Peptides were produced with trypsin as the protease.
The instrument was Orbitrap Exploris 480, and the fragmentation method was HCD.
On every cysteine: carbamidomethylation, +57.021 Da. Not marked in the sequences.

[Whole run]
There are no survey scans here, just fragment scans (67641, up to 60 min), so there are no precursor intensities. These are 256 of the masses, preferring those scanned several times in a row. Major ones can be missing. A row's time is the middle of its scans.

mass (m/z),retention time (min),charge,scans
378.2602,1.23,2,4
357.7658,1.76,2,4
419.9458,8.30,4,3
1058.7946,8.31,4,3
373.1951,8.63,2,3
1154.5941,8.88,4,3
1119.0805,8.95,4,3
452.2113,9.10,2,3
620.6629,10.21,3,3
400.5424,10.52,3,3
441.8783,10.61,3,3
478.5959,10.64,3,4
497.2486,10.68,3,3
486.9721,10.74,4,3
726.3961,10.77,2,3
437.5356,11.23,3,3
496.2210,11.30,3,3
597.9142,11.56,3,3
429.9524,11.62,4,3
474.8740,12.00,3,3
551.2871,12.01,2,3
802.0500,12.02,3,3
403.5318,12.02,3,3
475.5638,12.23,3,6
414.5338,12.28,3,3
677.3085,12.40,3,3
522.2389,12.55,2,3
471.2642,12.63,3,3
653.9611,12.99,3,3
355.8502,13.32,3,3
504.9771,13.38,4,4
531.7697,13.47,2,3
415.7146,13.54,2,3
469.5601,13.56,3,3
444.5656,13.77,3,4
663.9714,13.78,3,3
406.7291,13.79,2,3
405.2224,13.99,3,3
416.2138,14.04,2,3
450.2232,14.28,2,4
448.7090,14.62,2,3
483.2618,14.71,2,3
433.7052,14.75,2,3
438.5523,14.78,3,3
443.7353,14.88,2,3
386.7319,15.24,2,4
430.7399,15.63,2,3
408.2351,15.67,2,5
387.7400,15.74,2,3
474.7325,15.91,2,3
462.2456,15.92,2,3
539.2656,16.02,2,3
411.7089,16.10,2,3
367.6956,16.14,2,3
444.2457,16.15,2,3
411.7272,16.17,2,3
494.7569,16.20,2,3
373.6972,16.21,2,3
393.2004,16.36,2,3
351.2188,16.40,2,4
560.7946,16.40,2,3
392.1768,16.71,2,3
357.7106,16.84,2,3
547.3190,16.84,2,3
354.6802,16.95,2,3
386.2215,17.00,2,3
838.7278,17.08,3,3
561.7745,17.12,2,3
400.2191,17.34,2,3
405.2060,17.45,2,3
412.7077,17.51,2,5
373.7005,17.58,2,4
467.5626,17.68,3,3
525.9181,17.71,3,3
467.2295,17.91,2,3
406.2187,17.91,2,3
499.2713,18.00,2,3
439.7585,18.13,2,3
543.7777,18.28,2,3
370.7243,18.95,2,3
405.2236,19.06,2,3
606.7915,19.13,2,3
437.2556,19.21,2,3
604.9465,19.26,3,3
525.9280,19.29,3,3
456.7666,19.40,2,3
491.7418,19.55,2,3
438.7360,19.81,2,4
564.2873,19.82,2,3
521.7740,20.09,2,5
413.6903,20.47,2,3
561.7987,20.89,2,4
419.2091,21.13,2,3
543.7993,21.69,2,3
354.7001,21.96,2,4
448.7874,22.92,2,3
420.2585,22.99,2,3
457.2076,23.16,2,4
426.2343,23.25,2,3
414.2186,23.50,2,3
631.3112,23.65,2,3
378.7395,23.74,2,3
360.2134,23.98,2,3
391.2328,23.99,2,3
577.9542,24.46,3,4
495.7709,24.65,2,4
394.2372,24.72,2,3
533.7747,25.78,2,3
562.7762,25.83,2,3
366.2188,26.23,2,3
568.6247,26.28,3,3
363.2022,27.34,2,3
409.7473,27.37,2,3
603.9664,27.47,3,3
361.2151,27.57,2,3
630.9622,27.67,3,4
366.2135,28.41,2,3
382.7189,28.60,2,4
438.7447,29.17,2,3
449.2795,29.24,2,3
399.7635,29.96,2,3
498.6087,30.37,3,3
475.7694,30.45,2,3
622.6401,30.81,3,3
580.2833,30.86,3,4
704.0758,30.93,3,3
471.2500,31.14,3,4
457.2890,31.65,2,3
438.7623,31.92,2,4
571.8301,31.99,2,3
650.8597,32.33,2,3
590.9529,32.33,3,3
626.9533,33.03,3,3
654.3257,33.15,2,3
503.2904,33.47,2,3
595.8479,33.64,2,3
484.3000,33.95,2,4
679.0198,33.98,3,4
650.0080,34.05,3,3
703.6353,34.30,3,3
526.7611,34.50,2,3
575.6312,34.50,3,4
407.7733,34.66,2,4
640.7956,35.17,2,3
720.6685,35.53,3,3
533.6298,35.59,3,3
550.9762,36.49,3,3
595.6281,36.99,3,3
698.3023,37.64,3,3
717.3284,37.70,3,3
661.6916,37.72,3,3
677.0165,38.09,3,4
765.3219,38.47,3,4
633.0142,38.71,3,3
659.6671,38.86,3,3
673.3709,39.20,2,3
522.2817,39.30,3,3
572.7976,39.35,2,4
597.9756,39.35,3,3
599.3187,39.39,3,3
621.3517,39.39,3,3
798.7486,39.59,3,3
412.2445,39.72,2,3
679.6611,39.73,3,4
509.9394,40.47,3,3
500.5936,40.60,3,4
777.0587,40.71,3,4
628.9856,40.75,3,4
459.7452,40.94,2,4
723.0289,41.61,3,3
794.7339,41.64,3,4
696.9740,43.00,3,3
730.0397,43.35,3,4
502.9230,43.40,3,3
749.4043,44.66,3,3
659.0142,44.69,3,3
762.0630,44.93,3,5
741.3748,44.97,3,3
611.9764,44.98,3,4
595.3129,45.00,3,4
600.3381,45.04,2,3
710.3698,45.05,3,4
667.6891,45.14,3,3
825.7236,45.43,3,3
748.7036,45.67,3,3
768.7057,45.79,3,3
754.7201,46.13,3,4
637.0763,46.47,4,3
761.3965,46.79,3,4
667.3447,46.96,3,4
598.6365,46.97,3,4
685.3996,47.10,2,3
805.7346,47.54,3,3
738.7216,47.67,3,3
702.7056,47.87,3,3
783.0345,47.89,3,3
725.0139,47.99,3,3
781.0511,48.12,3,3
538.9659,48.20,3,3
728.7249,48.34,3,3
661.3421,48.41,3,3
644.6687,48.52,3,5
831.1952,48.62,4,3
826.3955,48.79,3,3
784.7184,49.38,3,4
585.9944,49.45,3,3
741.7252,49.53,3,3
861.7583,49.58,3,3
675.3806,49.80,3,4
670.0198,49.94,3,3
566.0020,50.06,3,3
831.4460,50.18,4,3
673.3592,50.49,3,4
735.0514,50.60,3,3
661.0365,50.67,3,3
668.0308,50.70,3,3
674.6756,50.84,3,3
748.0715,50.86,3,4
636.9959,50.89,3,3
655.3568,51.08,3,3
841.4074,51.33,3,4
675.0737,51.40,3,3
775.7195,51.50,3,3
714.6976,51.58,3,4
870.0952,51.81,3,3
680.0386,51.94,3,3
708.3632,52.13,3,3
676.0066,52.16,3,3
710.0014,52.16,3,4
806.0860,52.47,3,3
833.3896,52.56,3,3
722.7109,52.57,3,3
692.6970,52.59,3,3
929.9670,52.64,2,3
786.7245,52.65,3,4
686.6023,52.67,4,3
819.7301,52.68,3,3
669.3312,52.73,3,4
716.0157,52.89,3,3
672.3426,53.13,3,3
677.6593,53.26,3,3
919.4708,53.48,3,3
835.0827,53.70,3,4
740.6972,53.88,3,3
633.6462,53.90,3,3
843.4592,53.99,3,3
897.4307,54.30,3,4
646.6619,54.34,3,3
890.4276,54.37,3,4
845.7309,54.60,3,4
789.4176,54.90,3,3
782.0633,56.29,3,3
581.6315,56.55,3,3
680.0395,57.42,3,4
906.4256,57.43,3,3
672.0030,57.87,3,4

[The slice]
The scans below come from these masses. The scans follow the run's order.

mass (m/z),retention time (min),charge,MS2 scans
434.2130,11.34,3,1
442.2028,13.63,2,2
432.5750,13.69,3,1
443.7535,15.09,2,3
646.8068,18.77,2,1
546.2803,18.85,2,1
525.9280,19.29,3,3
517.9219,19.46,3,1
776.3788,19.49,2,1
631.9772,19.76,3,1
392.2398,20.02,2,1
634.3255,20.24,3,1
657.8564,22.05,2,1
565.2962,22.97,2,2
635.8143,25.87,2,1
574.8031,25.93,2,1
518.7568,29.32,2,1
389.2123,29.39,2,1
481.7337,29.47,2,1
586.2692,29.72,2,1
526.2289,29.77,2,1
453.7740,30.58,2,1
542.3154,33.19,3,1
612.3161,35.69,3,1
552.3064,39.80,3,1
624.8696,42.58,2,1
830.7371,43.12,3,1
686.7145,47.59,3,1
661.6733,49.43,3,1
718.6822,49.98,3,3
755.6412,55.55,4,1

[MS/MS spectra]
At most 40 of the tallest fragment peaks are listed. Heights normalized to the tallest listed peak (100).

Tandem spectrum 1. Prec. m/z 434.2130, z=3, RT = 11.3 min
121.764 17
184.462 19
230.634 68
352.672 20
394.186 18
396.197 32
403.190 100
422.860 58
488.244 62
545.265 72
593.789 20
First choice: NPNGLTEDERR [confident]
Annotation: 230.634 [y3^2]; 352.672 [y5^2]; 394.186 [y6-H2O^2]; 396.197 [y10^3]; 403.190 [y6^2]; 488.244 [y8^2]; 545.265 [y9^2]; 593.789 [y10^2]

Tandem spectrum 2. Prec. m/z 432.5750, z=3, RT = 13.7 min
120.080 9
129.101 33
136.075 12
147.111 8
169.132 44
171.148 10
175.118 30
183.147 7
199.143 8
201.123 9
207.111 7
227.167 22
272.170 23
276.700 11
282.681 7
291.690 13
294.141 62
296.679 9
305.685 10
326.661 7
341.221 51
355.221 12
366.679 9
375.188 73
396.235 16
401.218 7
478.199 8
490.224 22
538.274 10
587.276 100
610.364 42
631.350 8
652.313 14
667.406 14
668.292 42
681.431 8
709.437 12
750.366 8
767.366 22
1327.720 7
First choice: RKPVEVADPER [unlikely]
Annotation: 175.118 [y1]; 294.141 [y5^2]; 296.679 [b5-H2O^2]; 305.685 [b5^2]; 355.221 [b6^2]; 401.218 [y3]; 587.276 [y5]; 610.364 [b5]; 709.437 [b6]

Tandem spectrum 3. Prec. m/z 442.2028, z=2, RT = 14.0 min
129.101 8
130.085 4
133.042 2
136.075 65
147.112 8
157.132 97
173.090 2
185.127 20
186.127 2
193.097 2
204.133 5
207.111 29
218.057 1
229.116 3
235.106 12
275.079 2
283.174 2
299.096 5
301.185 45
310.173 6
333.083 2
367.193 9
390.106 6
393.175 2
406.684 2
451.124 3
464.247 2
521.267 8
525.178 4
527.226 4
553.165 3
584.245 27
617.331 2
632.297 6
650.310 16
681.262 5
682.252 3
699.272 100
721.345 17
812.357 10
First choice: ALN(+0.98)GCGYK [confident]
Annotation: 129.101 [y1-H2O]; 130.085 [y1-NH3]; 133.042 [immonium C(cam)]; 136.075 [immonium Y]; 147.112 [y1]; 157.132 [a2]; 185.127 [b2]; 218.057 [internal GC]; 229.116 [internal LN(+0.98)]; 275.079 [internal GCG]; 310.173 [y2]; 333.083 [internal N(+0.98)GC]; 367.193 [y3]; 390.106 [internal N(+0.98)GCG]; 406.684 [y7^2]; 527.226 [y4]; 584.245 [y5]; 682.252 [y6-NH3]; 699.272 [y6]; 812.357 [y7]

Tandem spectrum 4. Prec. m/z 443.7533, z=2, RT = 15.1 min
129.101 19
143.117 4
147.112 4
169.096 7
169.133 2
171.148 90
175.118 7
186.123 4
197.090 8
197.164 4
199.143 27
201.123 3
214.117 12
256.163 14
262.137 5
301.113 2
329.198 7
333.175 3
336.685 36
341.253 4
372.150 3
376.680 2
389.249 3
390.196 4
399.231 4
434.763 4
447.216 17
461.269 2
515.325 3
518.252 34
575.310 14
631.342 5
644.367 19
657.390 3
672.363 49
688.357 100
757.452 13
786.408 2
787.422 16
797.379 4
First choice: VVGIAGGADK [confident]
Annotation: 129.101 [y1-H2O]; 147.112 [y1]; 171.148 [a2]; 199.143 [b2]; 256.163 [b3]; 262.137 [y2]; 301.113 [internal GGAD]; 333.175 [y3]; 390.196 [y4]; 447.216 [y5]; 518.252 [y6]; 631.342 [y7]; 688.357 [y8]; 787.422 [y9]

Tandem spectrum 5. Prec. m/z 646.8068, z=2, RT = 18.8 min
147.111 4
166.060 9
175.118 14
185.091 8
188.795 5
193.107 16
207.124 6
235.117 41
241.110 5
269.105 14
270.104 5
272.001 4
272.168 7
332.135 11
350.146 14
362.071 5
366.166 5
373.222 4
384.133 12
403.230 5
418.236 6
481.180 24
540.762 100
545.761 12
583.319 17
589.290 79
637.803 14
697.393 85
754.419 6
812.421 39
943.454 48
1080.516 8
First choice: DPHMDPVQTPR [confident]
Annotation: 175.118 [y1]; 185.091 [a2]; 207.124 [internal PH-CO]; 235.117 [internal PH]; 241.110 [internal HM-CO]; 269.105 [internal HM]; 272.168 [y2]; 332.135 [b3-H2O]; 350.146 [b3]; 373.222 [y3]; 384.133 [internal HMD]; 481.180 [b4]; 540.762 [y9^2]; 583.319 [y5-NH3]; 589.290 [y10^2]; 637.803 [precursor-H2O^2]; 697.393 [y6]; 812.421 [y7]; 943.454 [y8]; 1080.516 [y9]

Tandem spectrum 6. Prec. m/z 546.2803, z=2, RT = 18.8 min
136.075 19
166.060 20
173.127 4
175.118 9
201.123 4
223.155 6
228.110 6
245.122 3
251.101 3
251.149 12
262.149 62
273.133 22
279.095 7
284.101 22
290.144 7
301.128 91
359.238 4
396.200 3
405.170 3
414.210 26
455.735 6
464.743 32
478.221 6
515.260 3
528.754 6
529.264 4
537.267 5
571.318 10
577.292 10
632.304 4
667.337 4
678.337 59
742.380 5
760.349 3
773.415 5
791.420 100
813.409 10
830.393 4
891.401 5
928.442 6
First choice: YHLTVTDSR [confident]
Annotation: 136.075 [immonium Y]; 173.127 [internal TV-CO]; 175.118 [y1]; 201.123 [internal TV]; 223.155 [internal HL-CO]; 245.122 [y2-NH3]; 251.149 [internal HL]; 262.149 [y2]; 273.133 [a2]; 301.128 [b2]; 396.200 [b3-H2O]; 414.210 [b3]; 455.735 [y8-H2O^2]; 464.743 [y8^2]; 478.221 [y4]; 515.260 [b4]; 537.267 [precursor-H2O^2]; 577.292 [y5]; 678.337 [y6]; 773.415 [y7-H2O]; 791.420 [y7]; 830.393 [b7]

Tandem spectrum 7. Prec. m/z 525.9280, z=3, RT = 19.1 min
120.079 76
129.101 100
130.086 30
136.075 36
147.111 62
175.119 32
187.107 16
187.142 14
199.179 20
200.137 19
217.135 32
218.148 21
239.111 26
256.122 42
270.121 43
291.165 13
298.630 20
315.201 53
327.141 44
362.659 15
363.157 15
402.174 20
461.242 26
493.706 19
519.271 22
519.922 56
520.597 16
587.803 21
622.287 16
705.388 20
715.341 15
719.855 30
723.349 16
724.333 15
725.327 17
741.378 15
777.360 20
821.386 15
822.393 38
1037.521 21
First choice: HTYHGGAFDKFPAK [confident]
Annotation: 120.079 [immonium F]; 129.101 [y1-H2O]; 130.086 [y1-NH3]; 136.075 [immonium Y]; 147.111 [y1]; 200.137 [y2-H2O]; 218.148 [y2]; 239.111 [b2]; 270.121 [b4^2]; 298.630 [b5^2]; 315.201 [y3]; 327.141 [b6^2]; 362.659 [b7^2]; 402.174 [b3]; 493.706 [b9^2]; 519.271 [y10^2]; 519.922 [precursor-H2O^3]; 587.803 [y11^2]; 622.287 [b11-H2O^2]; 705.388 [y6]; 719.855 [y13^2]

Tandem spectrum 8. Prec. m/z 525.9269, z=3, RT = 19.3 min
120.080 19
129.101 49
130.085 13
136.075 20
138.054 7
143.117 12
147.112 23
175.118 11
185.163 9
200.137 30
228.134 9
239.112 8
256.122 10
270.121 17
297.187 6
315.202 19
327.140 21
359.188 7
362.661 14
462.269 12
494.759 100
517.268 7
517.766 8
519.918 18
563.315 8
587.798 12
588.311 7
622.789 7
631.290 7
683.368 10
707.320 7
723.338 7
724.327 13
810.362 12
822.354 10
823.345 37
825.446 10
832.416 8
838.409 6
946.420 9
Same precursor as scan 7 and at about the same time. Shared peaks include that scan's b2, b4^2, b6^2, b7^2, y1, y3 and y11^2.
First choice: HTYHGGAFDKFPAK [confident]
Annotation: 120.080 [immonium F]; 129.101 [y1-H2O]; 130.085 [y1-NH3]; 136.075 [immonium Y]; 147.112 [y1]; 200.137 [y2-H2O]; 239.112 [b2]; 270.121 [b4^2]; 315.202 [y3]; 327.140 [b6^2]; 362.661 [b7^2]; 462.269 [y4]; 519.918 [precursor-H2O^3]; 587.798 [y11^2]; 631.290 [b11^2]

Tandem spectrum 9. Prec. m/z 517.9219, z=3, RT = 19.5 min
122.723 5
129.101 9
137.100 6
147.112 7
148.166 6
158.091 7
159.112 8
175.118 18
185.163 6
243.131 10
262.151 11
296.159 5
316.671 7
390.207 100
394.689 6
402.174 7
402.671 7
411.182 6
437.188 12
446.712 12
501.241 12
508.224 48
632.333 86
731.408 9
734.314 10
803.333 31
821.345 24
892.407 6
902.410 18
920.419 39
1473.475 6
First choice: ANNHAPESVIEGASR [confident]
Annotation: 158.091 [a2]; 175.118 [y1]; 243.131 [internal IE]; 262.151 [y2]; 316.671 [y6^2]; 390.207 [y4]; 402.174 [b8-H2O^2]; 402.671 [b8-NH3^2]; 411.182 [b8^2]; 437.188 [b4]; 501.241 [y5-H2O]; 508.224 [b5]; 632.333 [y6]; 731.408 [y7]; 734.314 [b7]; 803.333 [b8-H2O]; 821.345 [b8]; 902.410 [b9-H2O]; 920.419 [b9]

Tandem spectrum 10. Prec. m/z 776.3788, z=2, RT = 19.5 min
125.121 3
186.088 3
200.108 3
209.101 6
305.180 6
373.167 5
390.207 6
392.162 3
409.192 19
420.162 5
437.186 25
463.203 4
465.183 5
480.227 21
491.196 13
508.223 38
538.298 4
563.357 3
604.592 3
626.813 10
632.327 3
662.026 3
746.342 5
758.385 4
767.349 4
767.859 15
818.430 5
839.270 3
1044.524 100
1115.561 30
The same neutral mass as scan 9, in a different charge state and at about the same time. Shared peaks include scan 9's b4, b5, y4 and y6.
First choice: ANNHAPESVIEGASR [confident]
Annotation: 186.088 [b2]; 209.101 [internal HA]; 390.207 [y4]; 409.192 [a4]; 420.162 [b4-NH3]; 437.186 [b4]; 480.227 [a5]; 491.196 [b5-NH3]; 508.223 [b5]; 626.813 [y12^2]; 632.327 [y6]; 767.859 [precursor-NH3^2]; 818.430 [y8]; 1044.524 [y10]; 1115.561 [y11]

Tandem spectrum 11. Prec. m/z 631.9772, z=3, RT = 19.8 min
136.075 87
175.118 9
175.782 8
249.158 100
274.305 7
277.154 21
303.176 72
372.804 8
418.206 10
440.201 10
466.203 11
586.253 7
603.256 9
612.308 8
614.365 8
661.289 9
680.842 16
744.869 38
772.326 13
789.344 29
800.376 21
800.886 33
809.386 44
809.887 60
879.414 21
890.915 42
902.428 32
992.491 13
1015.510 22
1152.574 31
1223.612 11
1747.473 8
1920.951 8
First choice: LYEGAHAHILQNEDQR [confident]
Annotation: 136.075 [immonium Y]; 175.118 [y1]; 249.158 [a2]; 277.154 [b2]; 303.176 [y2]; 418.206 [y3]; 440.201 [b8^2]; 612.308 [y10^2]; 661.289 [y5]; 680.842 [y11^2]; 744.869 [y13^2]; 772.326 [y6-NH3]; 789.344 [y6]; 800.376 [y14-H2O^2]; 800.886 [y14-NH3^2]; 809.386 [y14^2]; 809.887 [y14^2 iso1]; 879.414 [b8]; 890.915 [y15^2]; 902.428 [y7]; 992.491 [b9]; 1015.510 [y8]; 1152.574 [y9]; 1223.612 [y10]

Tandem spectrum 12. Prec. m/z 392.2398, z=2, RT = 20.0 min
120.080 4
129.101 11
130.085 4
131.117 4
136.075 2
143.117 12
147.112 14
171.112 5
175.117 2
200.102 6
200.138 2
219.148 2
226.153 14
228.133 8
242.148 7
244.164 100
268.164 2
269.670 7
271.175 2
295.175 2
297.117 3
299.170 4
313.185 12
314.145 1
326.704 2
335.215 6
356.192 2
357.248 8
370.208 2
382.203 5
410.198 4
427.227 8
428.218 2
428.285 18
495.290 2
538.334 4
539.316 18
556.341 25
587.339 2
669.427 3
First choice: GGLQAIPK [possible] or GGLQALPK [possible]
Mass alone cannot separate the I and L versions.
Annotation, taking the likeliest candidate: 129.101 [y1-H2O]; 130.085 [y1-NH3]; 143.117 [internal GL-CO]; 147.112 [y1]; 171.112 [internal GL]; 200.102 [internal QA]; 200.138 [a3]; 226.153 [y2-H2O]; 228.133 [b3]; 242.148 [internal LQ]; 244.164 [y2]; 299.170 [internal GLQ]; 313.185 [internal LQA]; 326.704 [y6-NH3^2]; 335.215 [y6^2]; 356.192 [b4]; 357.248 [y3]; 370.208 [internal GLQA]; 410.198 [b5-NH3]; 427.227 [b5]; 428.285 [y4]; 539.316 [y5-NH3]; 556.341 [y5]; 669.427 [y6]

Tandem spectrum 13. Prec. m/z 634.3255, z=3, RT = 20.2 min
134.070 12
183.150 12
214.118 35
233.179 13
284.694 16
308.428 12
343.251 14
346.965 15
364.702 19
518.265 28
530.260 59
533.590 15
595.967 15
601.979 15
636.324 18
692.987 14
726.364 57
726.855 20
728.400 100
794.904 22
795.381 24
First choice: VNVHGGACALGHPIGASGAR [probable]
Annotation: 214.118 [b2]; 364.702 [y8^2]; 518.265 [y6]; 530.260 [y17^3]; 726.364 [y16^2]; 728.400 [y8]; 794.904 [y17^2]

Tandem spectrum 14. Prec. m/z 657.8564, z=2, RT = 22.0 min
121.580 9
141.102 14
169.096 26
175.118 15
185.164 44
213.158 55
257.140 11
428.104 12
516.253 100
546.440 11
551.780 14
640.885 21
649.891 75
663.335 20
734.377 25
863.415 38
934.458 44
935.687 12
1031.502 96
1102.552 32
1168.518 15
First choice: VIAPAEASSNLSR [confident]
Annotation: 141.102 [internal AP-CO]; 169.096 [internal AP]; 175.118 [y1]; 185.164 [a2]; 213.158 [b2]; 516.253 [y10^2]; 551.780 [y11^2]; 663.335 [y6]; 734.377 [y7]; 863.415 [y8]; 934.458 [y9]; 1031.502 [y10]; 1102.552 [y11]

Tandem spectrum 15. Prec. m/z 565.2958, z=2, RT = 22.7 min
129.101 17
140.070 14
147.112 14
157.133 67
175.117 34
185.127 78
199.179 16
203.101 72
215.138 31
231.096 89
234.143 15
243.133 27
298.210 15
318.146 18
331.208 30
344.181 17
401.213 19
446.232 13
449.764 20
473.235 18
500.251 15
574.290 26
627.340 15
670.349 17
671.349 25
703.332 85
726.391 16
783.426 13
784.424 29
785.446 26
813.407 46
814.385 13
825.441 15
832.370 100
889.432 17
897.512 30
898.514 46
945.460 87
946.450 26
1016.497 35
First choice: LALEEQDGVR [confident]
Annotation: 157.133 [a2]; 175.117 [y1]; 185.127 [b2]; 215.138 [internal LE-CO]; 243.133 [internal LE]; 298.210 [b3]; 331.208 [y3]; 446.232 [y4]; 473.235 [y8^2]; 574.290 [y5]; 703.332 [y6]; 832.370 [y7]; 945.460 [y8]; 1016.497 [y9]

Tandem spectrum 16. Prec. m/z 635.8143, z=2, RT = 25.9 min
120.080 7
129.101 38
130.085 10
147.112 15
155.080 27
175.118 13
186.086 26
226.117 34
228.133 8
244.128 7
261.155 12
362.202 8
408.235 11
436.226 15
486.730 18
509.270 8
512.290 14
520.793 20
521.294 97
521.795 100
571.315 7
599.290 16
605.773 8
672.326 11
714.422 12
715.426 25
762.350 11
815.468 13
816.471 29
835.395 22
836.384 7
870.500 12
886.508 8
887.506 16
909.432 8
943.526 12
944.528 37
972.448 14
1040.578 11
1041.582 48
First choice: ANLHYYFTNK [confident]
Annotation: 120.080 [immonium F]; 129.101 [y1-H2O]; 130.085 [y1-NH3]; 147.112 [y1]; 186.086 [b2]; 244.128 [y2-NH3]; 261.155 [y2]; 362.202 [y3]; 408.235 [a4]; 436.226 [b4]; 486.730 [y7^2]; 509.270 [y4]; 599.290 [b5]; 672.326 [y5]; 762.350 [b6]; 835.395 [y6]; 909.432 [b7]; 972.448 [y7]

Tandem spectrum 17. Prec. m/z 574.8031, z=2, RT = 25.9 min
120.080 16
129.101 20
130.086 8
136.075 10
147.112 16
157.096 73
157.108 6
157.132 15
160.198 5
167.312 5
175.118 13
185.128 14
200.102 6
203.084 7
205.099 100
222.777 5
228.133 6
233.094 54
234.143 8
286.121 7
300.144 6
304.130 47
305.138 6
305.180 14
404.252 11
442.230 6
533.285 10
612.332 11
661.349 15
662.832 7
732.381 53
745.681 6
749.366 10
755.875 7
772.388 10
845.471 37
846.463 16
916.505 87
First choice: TMALAQEVASK [confident]
Annotation: 129.101 [y1-H2O]; 130.086 [y1-NH3]; 147.112 [y1]; 157.132 [internal AL-CO]; 185.128 [internal AL]; 200.102 [internal AQ]; 203.084 [internal MA]; 205.099 [a2]; 233.094 [b2]; 234.143 [y2]; 286.121 [b3-H2O]; 304.130 [b3]; 305.180 [y3]; 404.252 [y4]; 442.230 [internal LAQE]; 533.285 [y5]; 661.349 [y6]; 732.381 [y7]; 845.471 [y8]; 916.505 [y9]

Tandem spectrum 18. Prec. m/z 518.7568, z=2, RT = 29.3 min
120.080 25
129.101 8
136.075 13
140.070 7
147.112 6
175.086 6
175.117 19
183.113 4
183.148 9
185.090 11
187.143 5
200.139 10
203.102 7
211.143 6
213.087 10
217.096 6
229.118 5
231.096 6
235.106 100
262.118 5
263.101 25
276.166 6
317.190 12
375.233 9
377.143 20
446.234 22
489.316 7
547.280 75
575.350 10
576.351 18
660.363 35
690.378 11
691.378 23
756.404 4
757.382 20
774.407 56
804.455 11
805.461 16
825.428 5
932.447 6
First choice: DFNLTEAAR [confident]
Annotation: 120.080 [immonium F]; 175.117 [y1]; 203.102 [internal TE-CO]; 213.087 [internal TE-H2O]; 231.096 [internal TE]; 235.106 [a2]; 262.118 [internal FN]; 263.101 [b2]; 317.190 [y3]; 377.143 [b3]; 446.234 [y4]; 547.280 [y5]; 660.363 [y6]; 757.382 [y7-NH3]; 774.407 [y7]

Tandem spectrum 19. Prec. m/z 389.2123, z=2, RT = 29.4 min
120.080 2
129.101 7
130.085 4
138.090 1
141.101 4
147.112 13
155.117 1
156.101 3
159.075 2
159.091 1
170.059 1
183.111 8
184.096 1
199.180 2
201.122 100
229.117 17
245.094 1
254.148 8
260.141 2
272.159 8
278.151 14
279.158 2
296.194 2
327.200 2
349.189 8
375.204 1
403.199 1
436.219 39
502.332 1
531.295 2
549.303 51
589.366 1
First choice: DLISAMK [probable]
Annotation: 129.101 [y1-H2O]; 130.085 [y1-NH3]; 147.112 [y1]; 159.075 [internal SA]; 201.122 [a2]; 229.117 [b2]; 254.148 [internal ISA-H2O]; 260.141 [y2-H2O]; 272.159 [internal ISA]; 278.151 [y2]; 349.189 [y3]; 403.199 [internal ISAM]; 436.219 [y4]; 531.295 [y5-H2O]; 549.303 [y5]

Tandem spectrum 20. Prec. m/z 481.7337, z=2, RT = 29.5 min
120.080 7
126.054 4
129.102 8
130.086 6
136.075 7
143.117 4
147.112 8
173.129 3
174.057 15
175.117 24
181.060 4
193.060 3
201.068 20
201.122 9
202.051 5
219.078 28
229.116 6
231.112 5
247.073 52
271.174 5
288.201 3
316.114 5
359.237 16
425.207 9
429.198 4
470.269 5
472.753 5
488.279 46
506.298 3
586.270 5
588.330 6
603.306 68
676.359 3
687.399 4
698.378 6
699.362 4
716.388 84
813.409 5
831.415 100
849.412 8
First choice: MDLDEAIR [confident]
Annotation: 175.117 [y1]; 201.122 [internal DL-CO]; 219.078 [a2]; 229.116 [internal DL]; 247.073 [b2]; 271.174 [y2-NH3]; 288.201 [y2]; 316.114 [internal DEA]; 359.237 [y3]; 429.198 [internal LDEA]; 470.269 [y4-H2O]; 488.279 [y4]; 603.306 [y5]; 698.378 [y6-H2O]; 699.362 [y6-NH3]; 716.388 [y6]; 813.409 [y7-H2O]; 831.415 [y7]

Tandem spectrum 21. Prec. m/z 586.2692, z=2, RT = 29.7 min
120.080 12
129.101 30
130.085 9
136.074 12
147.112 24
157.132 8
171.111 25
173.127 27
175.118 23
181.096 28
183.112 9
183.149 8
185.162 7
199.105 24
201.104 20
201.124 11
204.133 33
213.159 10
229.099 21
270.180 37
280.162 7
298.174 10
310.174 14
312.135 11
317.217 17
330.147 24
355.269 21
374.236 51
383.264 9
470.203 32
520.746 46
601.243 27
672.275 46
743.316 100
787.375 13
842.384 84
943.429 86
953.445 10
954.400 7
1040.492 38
First choice: MPTVAAMCYK [confident]
Annotation: 129.101 [y1-H2O]; 130.085 [y1-NH3]; 136.074 [immonium Y]; 147.112 [y1]; 171.111 [internal VA]; 181.096 [internal PT-H2O]; 199.105 [internal PT]; 201.104 [a2]; 229.099 [b2]; 280.162 [internal PTV-H2O]; 298.174 [internal PTV]; 310.174 [y2]; 312.135 [b3-H2O]; 330.147 [b3]; 470.203 [y3]; 520.746 [y9^2]; 601.243 [y4]; 672.275 [y5]; 743.316 [y6]; 842.384 [y7]; 943.429 [y8]; 1040.492 [y9]

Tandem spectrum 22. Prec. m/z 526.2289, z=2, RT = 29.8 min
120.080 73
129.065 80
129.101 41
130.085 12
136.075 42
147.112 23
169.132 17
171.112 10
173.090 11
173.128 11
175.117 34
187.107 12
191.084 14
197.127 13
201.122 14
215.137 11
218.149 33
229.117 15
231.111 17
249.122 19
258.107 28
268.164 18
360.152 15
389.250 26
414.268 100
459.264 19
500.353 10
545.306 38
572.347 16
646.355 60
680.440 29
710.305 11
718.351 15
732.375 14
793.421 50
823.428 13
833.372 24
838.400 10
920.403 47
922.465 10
First choice: MSDEDIWR [probable]
Annotation: 175.117 [y1]; 191.084 [a2]; 718.351 [y5]; 833.372 [y6]; 920.403 [y7]

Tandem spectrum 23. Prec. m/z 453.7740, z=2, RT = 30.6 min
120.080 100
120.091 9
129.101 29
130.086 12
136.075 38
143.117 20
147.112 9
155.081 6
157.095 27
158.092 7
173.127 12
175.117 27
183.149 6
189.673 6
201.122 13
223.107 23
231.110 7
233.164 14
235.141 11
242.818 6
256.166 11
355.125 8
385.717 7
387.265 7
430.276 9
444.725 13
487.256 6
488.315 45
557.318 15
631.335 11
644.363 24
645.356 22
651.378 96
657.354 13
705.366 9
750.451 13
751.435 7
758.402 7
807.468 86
First choice: VGVYTVLR [confident]
Annotation: 129.101 [a2]; 136.075 [immonium Y]; 157.095 [b2]; 158.092 [y1-NH3]; 173.127 [internal TV-CO]; 175.117 [y1]; 201.122 [internal TV]; 256.166 [b3]; 387.265 [y3]; 488.315 [y4]; 651.378 [y5]; 750.451 [y6]; 807.468 [y7]

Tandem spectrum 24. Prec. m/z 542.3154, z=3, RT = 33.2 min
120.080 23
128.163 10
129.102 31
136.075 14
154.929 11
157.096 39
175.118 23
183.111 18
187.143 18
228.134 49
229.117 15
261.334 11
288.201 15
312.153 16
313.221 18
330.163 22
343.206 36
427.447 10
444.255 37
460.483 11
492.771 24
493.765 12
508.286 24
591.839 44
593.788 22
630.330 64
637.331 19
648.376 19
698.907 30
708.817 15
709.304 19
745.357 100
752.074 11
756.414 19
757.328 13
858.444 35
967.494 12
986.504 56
First choice: LDTIVVPTNRPMIR [probable]
Annotation: 175.118 [y1]; 229.117 [b2]; 288.201 [y2]; 312.153 [b3-H2O]; 330.163 [b3]; 492.771 [y8^2]; 591.839 [y10^2]; 648.376 [y11^2]; 698.907 [y12^2]; 756.414 [y13^2]

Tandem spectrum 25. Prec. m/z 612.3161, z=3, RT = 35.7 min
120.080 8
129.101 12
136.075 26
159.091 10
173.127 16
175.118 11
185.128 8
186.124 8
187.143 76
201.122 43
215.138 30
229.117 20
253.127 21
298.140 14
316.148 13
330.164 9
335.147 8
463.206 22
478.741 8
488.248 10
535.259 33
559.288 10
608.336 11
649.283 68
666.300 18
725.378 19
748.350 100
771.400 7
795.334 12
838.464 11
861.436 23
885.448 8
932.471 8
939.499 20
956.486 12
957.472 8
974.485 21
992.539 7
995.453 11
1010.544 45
First choice: no reliable match

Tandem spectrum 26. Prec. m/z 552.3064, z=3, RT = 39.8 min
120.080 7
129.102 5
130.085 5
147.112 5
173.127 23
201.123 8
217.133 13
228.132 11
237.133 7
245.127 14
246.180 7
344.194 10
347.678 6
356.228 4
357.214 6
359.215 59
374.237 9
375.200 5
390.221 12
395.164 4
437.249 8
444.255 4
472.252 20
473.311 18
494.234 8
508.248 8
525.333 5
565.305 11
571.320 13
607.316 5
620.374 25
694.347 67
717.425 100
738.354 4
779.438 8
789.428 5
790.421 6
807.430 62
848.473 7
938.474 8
First choice: not identified

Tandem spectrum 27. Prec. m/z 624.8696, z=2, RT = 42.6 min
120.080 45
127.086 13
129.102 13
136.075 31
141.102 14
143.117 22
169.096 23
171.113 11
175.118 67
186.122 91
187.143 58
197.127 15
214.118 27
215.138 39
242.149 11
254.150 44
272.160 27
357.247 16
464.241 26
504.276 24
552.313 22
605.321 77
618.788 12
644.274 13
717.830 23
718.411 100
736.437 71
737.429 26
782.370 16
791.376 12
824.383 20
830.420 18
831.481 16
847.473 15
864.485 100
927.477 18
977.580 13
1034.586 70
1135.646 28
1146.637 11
First choice: ITGIQLATYIR [confident]
Annotation: 136.075 [immonium Y]; 143.117 [internal GI-CO]; 171.113 [internal GI]; 175.118 [y1]; 187.143 [a2]; 197.127 [b2-H2O]; 215.138 [b2]; 242.149 [internal IQ]; 254.150 [b3-H2O]; 272.160 [b3]; 552.313 [y4]; 718.411 [y6-H2O]; 736.437 [y6]; 847.473 [y7-NH3]; 864.485 [y7]; 977.580 [y8]; 1034.586 [y9]; 1135.646 [y10]

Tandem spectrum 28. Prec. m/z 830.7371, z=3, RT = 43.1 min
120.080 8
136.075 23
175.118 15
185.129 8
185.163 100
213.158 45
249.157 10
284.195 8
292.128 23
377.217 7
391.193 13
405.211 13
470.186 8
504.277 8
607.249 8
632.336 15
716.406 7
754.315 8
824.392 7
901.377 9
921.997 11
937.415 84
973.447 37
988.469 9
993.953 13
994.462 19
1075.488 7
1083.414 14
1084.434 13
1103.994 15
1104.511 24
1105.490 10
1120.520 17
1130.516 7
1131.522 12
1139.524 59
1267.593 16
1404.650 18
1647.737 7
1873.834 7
First choice: VIAGYLPENEHFFPEDQITDR [confident]
Annotation: 120.080 [immonium F]; 136.075 [immonium Y]; 175.118 [y1]; 185.129 [internal IA]; 185.163 [a2]; 213.158 [b2]; 284.195 [b3]; 292.128 [internal AGY]; 391.193 [y3]; 405.211 [internal IAGY]; 470.186 [internal PENE]; 504.277 [b5]; 632.336 [y5]; 754.315 [internal PENEHF]; 937.415 [y15^2]; 973.447 [y8]; 993.953 [b17^2]; 994.462 [b17^2 iso1]; 1075.488 [y17^2]; 1103.994 [y18^2]; 1120.520 [y9]; 1130.516 [y19-H2O^2]; 1139.524 [y19^2]; 1267.593 [y10]; 1404.650 [y11]; 1647.737 [y13]; 1873.834 [y15]

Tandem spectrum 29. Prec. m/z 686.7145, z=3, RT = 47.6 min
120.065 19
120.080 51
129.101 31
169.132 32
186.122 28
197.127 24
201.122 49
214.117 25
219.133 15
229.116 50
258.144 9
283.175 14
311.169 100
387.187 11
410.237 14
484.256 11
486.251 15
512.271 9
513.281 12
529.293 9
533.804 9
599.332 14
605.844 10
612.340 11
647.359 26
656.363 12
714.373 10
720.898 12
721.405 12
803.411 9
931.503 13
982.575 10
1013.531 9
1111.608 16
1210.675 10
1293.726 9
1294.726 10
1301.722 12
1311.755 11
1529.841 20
First choice: VETGVLKPGMVVTFAPVNVT [confident]
Annotation: 120.065 [y1]; 120.080 [immonium F]; 169.132 [internal PV-CO]; 186.122 [internal VN-CO]; 197.127 [internal PV]; 201.122 [a2]; 214.117 [internal VN]; 219.133 [y2]; 229.116 [b2]; 258.144 [internal TGV]; 283.175 [internal KPG]; 311.169 [internal PVN]; 387.187 [b4]; 410.237 [internal PVNV]; 484.256 [internal PGMVV]; 486.251 [b5]; 512.271 [y5-NH3]; 529.293 [y5]; 599.332 [b6]; 605.844 [b12^2]; 647.359 [b13-H2O^2]; 656.363 [b13^2]; 720.898 [b14-H2O^2]; 721.405 [b14-H2O^2 iso1]; 1111.608 [b11]; 1210.675 [b12]; 1293.726 [b13-H2O]; 1294.726 [b13-H2O iso1]; 1529.841 [b15]

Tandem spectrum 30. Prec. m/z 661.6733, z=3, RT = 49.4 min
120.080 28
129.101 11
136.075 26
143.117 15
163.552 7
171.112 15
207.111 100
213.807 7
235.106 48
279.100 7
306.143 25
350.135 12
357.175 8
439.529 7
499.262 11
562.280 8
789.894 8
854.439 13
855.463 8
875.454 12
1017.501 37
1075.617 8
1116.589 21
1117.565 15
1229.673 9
First choice: SFAVADYLVYNLQHTNK [confident]
Annotation: 120.080 [immonium F]; 129.101 [y1-H2O]; 136.075 [immonium Y]; 143.117 [internal AV-CO]; 171.112 [internal AV]; 207.111 [a2]; 235.106 [b2]; 306.143 [b3]; 350.135 [internal ADY]; 357.175 [internal AVAD]; 499.262 [y4]; 789.894 [y13^2]; 854.439 [y7]; 1017.501 [y8]; 1116.589 [y9]; 1229.673 [y10]

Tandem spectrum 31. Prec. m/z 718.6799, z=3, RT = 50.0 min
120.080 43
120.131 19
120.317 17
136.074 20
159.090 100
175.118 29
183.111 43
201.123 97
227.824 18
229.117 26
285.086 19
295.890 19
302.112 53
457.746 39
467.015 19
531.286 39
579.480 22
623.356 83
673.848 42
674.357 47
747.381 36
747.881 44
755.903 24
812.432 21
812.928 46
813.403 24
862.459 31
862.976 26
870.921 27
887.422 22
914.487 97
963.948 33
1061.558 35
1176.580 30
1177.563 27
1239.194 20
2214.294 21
First choice: EVWDMFGIDFPGHPHLTR [probable]
Annotation: 120.080 [immonium F]; 159.090 [immonium W]; 175.118 [y1]; 201.123 [a2]; 229.117 [b2]; 302.112 [internal WD]; 457.746 [y8^2]; 531.286 [y9^2]; 623.356 [y5]; 673.848 [y12^2]; 747.381 [y13^2]; 747.881 [y13^2 iso1]; 914.487 [y8]; 1061.558 [y9]; 1176.580 [y10]

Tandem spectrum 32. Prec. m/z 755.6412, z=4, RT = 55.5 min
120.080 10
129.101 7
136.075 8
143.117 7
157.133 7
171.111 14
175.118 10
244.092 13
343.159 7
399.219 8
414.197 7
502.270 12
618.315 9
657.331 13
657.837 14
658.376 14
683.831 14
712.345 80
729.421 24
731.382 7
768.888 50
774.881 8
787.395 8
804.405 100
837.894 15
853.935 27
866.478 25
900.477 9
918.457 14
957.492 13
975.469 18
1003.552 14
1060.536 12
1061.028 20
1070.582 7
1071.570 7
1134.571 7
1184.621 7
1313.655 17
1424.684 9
First choice: IGVEGPFSIGLNEVAIGMTMHHAGIELAR [confident]
Annotation: 120.080 [immonium F]; 143.117 [a2]; 171.111 [b2]; 175.118 [y1]; 244.092 [internal NE]; 343.159 [internal NEV]; 399.219 [b4]; 414.197 [internal GLNE]; 502.270 [y9^2]; 618.315 [y11^2]; 658.376 [y6]; 683.831 [y12^2]; 712.345 [y13^2]; 729.421 [y7]; 768.888 [y14^2]; 787.395 [b8]; 804.405 [y15^2]; 853.935 [y16^2]; 866.478 [y8]; 900.477 [b9]; 918.457 [y17^2]; 957.492 [b10]; 975.469 [y18^2]; 1060.536 [y20^2]; 1070.582 [b11]; 1134.571 [y10]; 1184.621 [b12]; 1313.655 [b13]

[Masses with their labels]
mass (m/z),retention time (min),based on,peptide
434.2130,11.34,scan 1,NPNGLTEDERR
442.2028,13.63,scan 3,ALN(+0.98)GCGYK
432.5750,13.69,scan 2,RKPVEVADPER (only a guess)
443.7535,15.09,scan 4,VVGIAGGADK
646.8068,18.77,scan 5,DPHMDPVQTPR
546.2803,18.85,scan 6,YHLTVTDSR
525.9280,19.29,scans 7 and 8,HTYHGGAFDKFPAK
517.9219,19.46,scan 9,ANNHAPESVIEGASR
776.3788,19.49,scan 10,ANNHAPESVIEGASR
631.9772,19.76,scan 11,LYEGAHAHILQNEDQR
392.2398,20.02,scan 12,GGLQAIPK (I or L uncertain)
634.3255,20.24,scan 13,VNVHGGACALGHPIGASGAR
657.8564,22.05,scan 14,VIAPAEASSNLSR
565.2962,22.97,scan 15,LALEEQDGVR
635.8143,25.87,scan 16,ANLHYYFTNK
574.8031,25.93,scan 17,TMALAQEVASK
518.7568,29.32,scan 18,DFNLTEAAR
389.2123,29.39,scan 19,DLISAMK
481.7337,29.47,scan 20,MDLDEAIR
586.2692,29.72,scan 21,MPTVAAMCYK
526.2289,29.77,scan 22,MSDEDIWR
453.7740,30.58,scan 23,VGVYTVLR
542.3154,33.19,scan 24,LDTIVVPTNRPMIR
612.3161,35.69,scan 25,unknown
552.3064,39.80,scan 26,unknown
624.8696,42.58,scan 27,ITGIQLATYIR
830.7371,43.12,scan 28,VIAGYLPENEHFFPEDQITDR
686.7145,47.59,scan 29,VETGVLKPGMVVTFAPVNVT
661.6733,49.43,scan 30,SFAVADYLVYNLQHTNK
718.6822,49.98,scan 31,EVWDMFGIDFPGHPHLTR
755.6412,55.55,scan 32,IGVEGPFSIGLNEVAIGMTMHHAGIELAR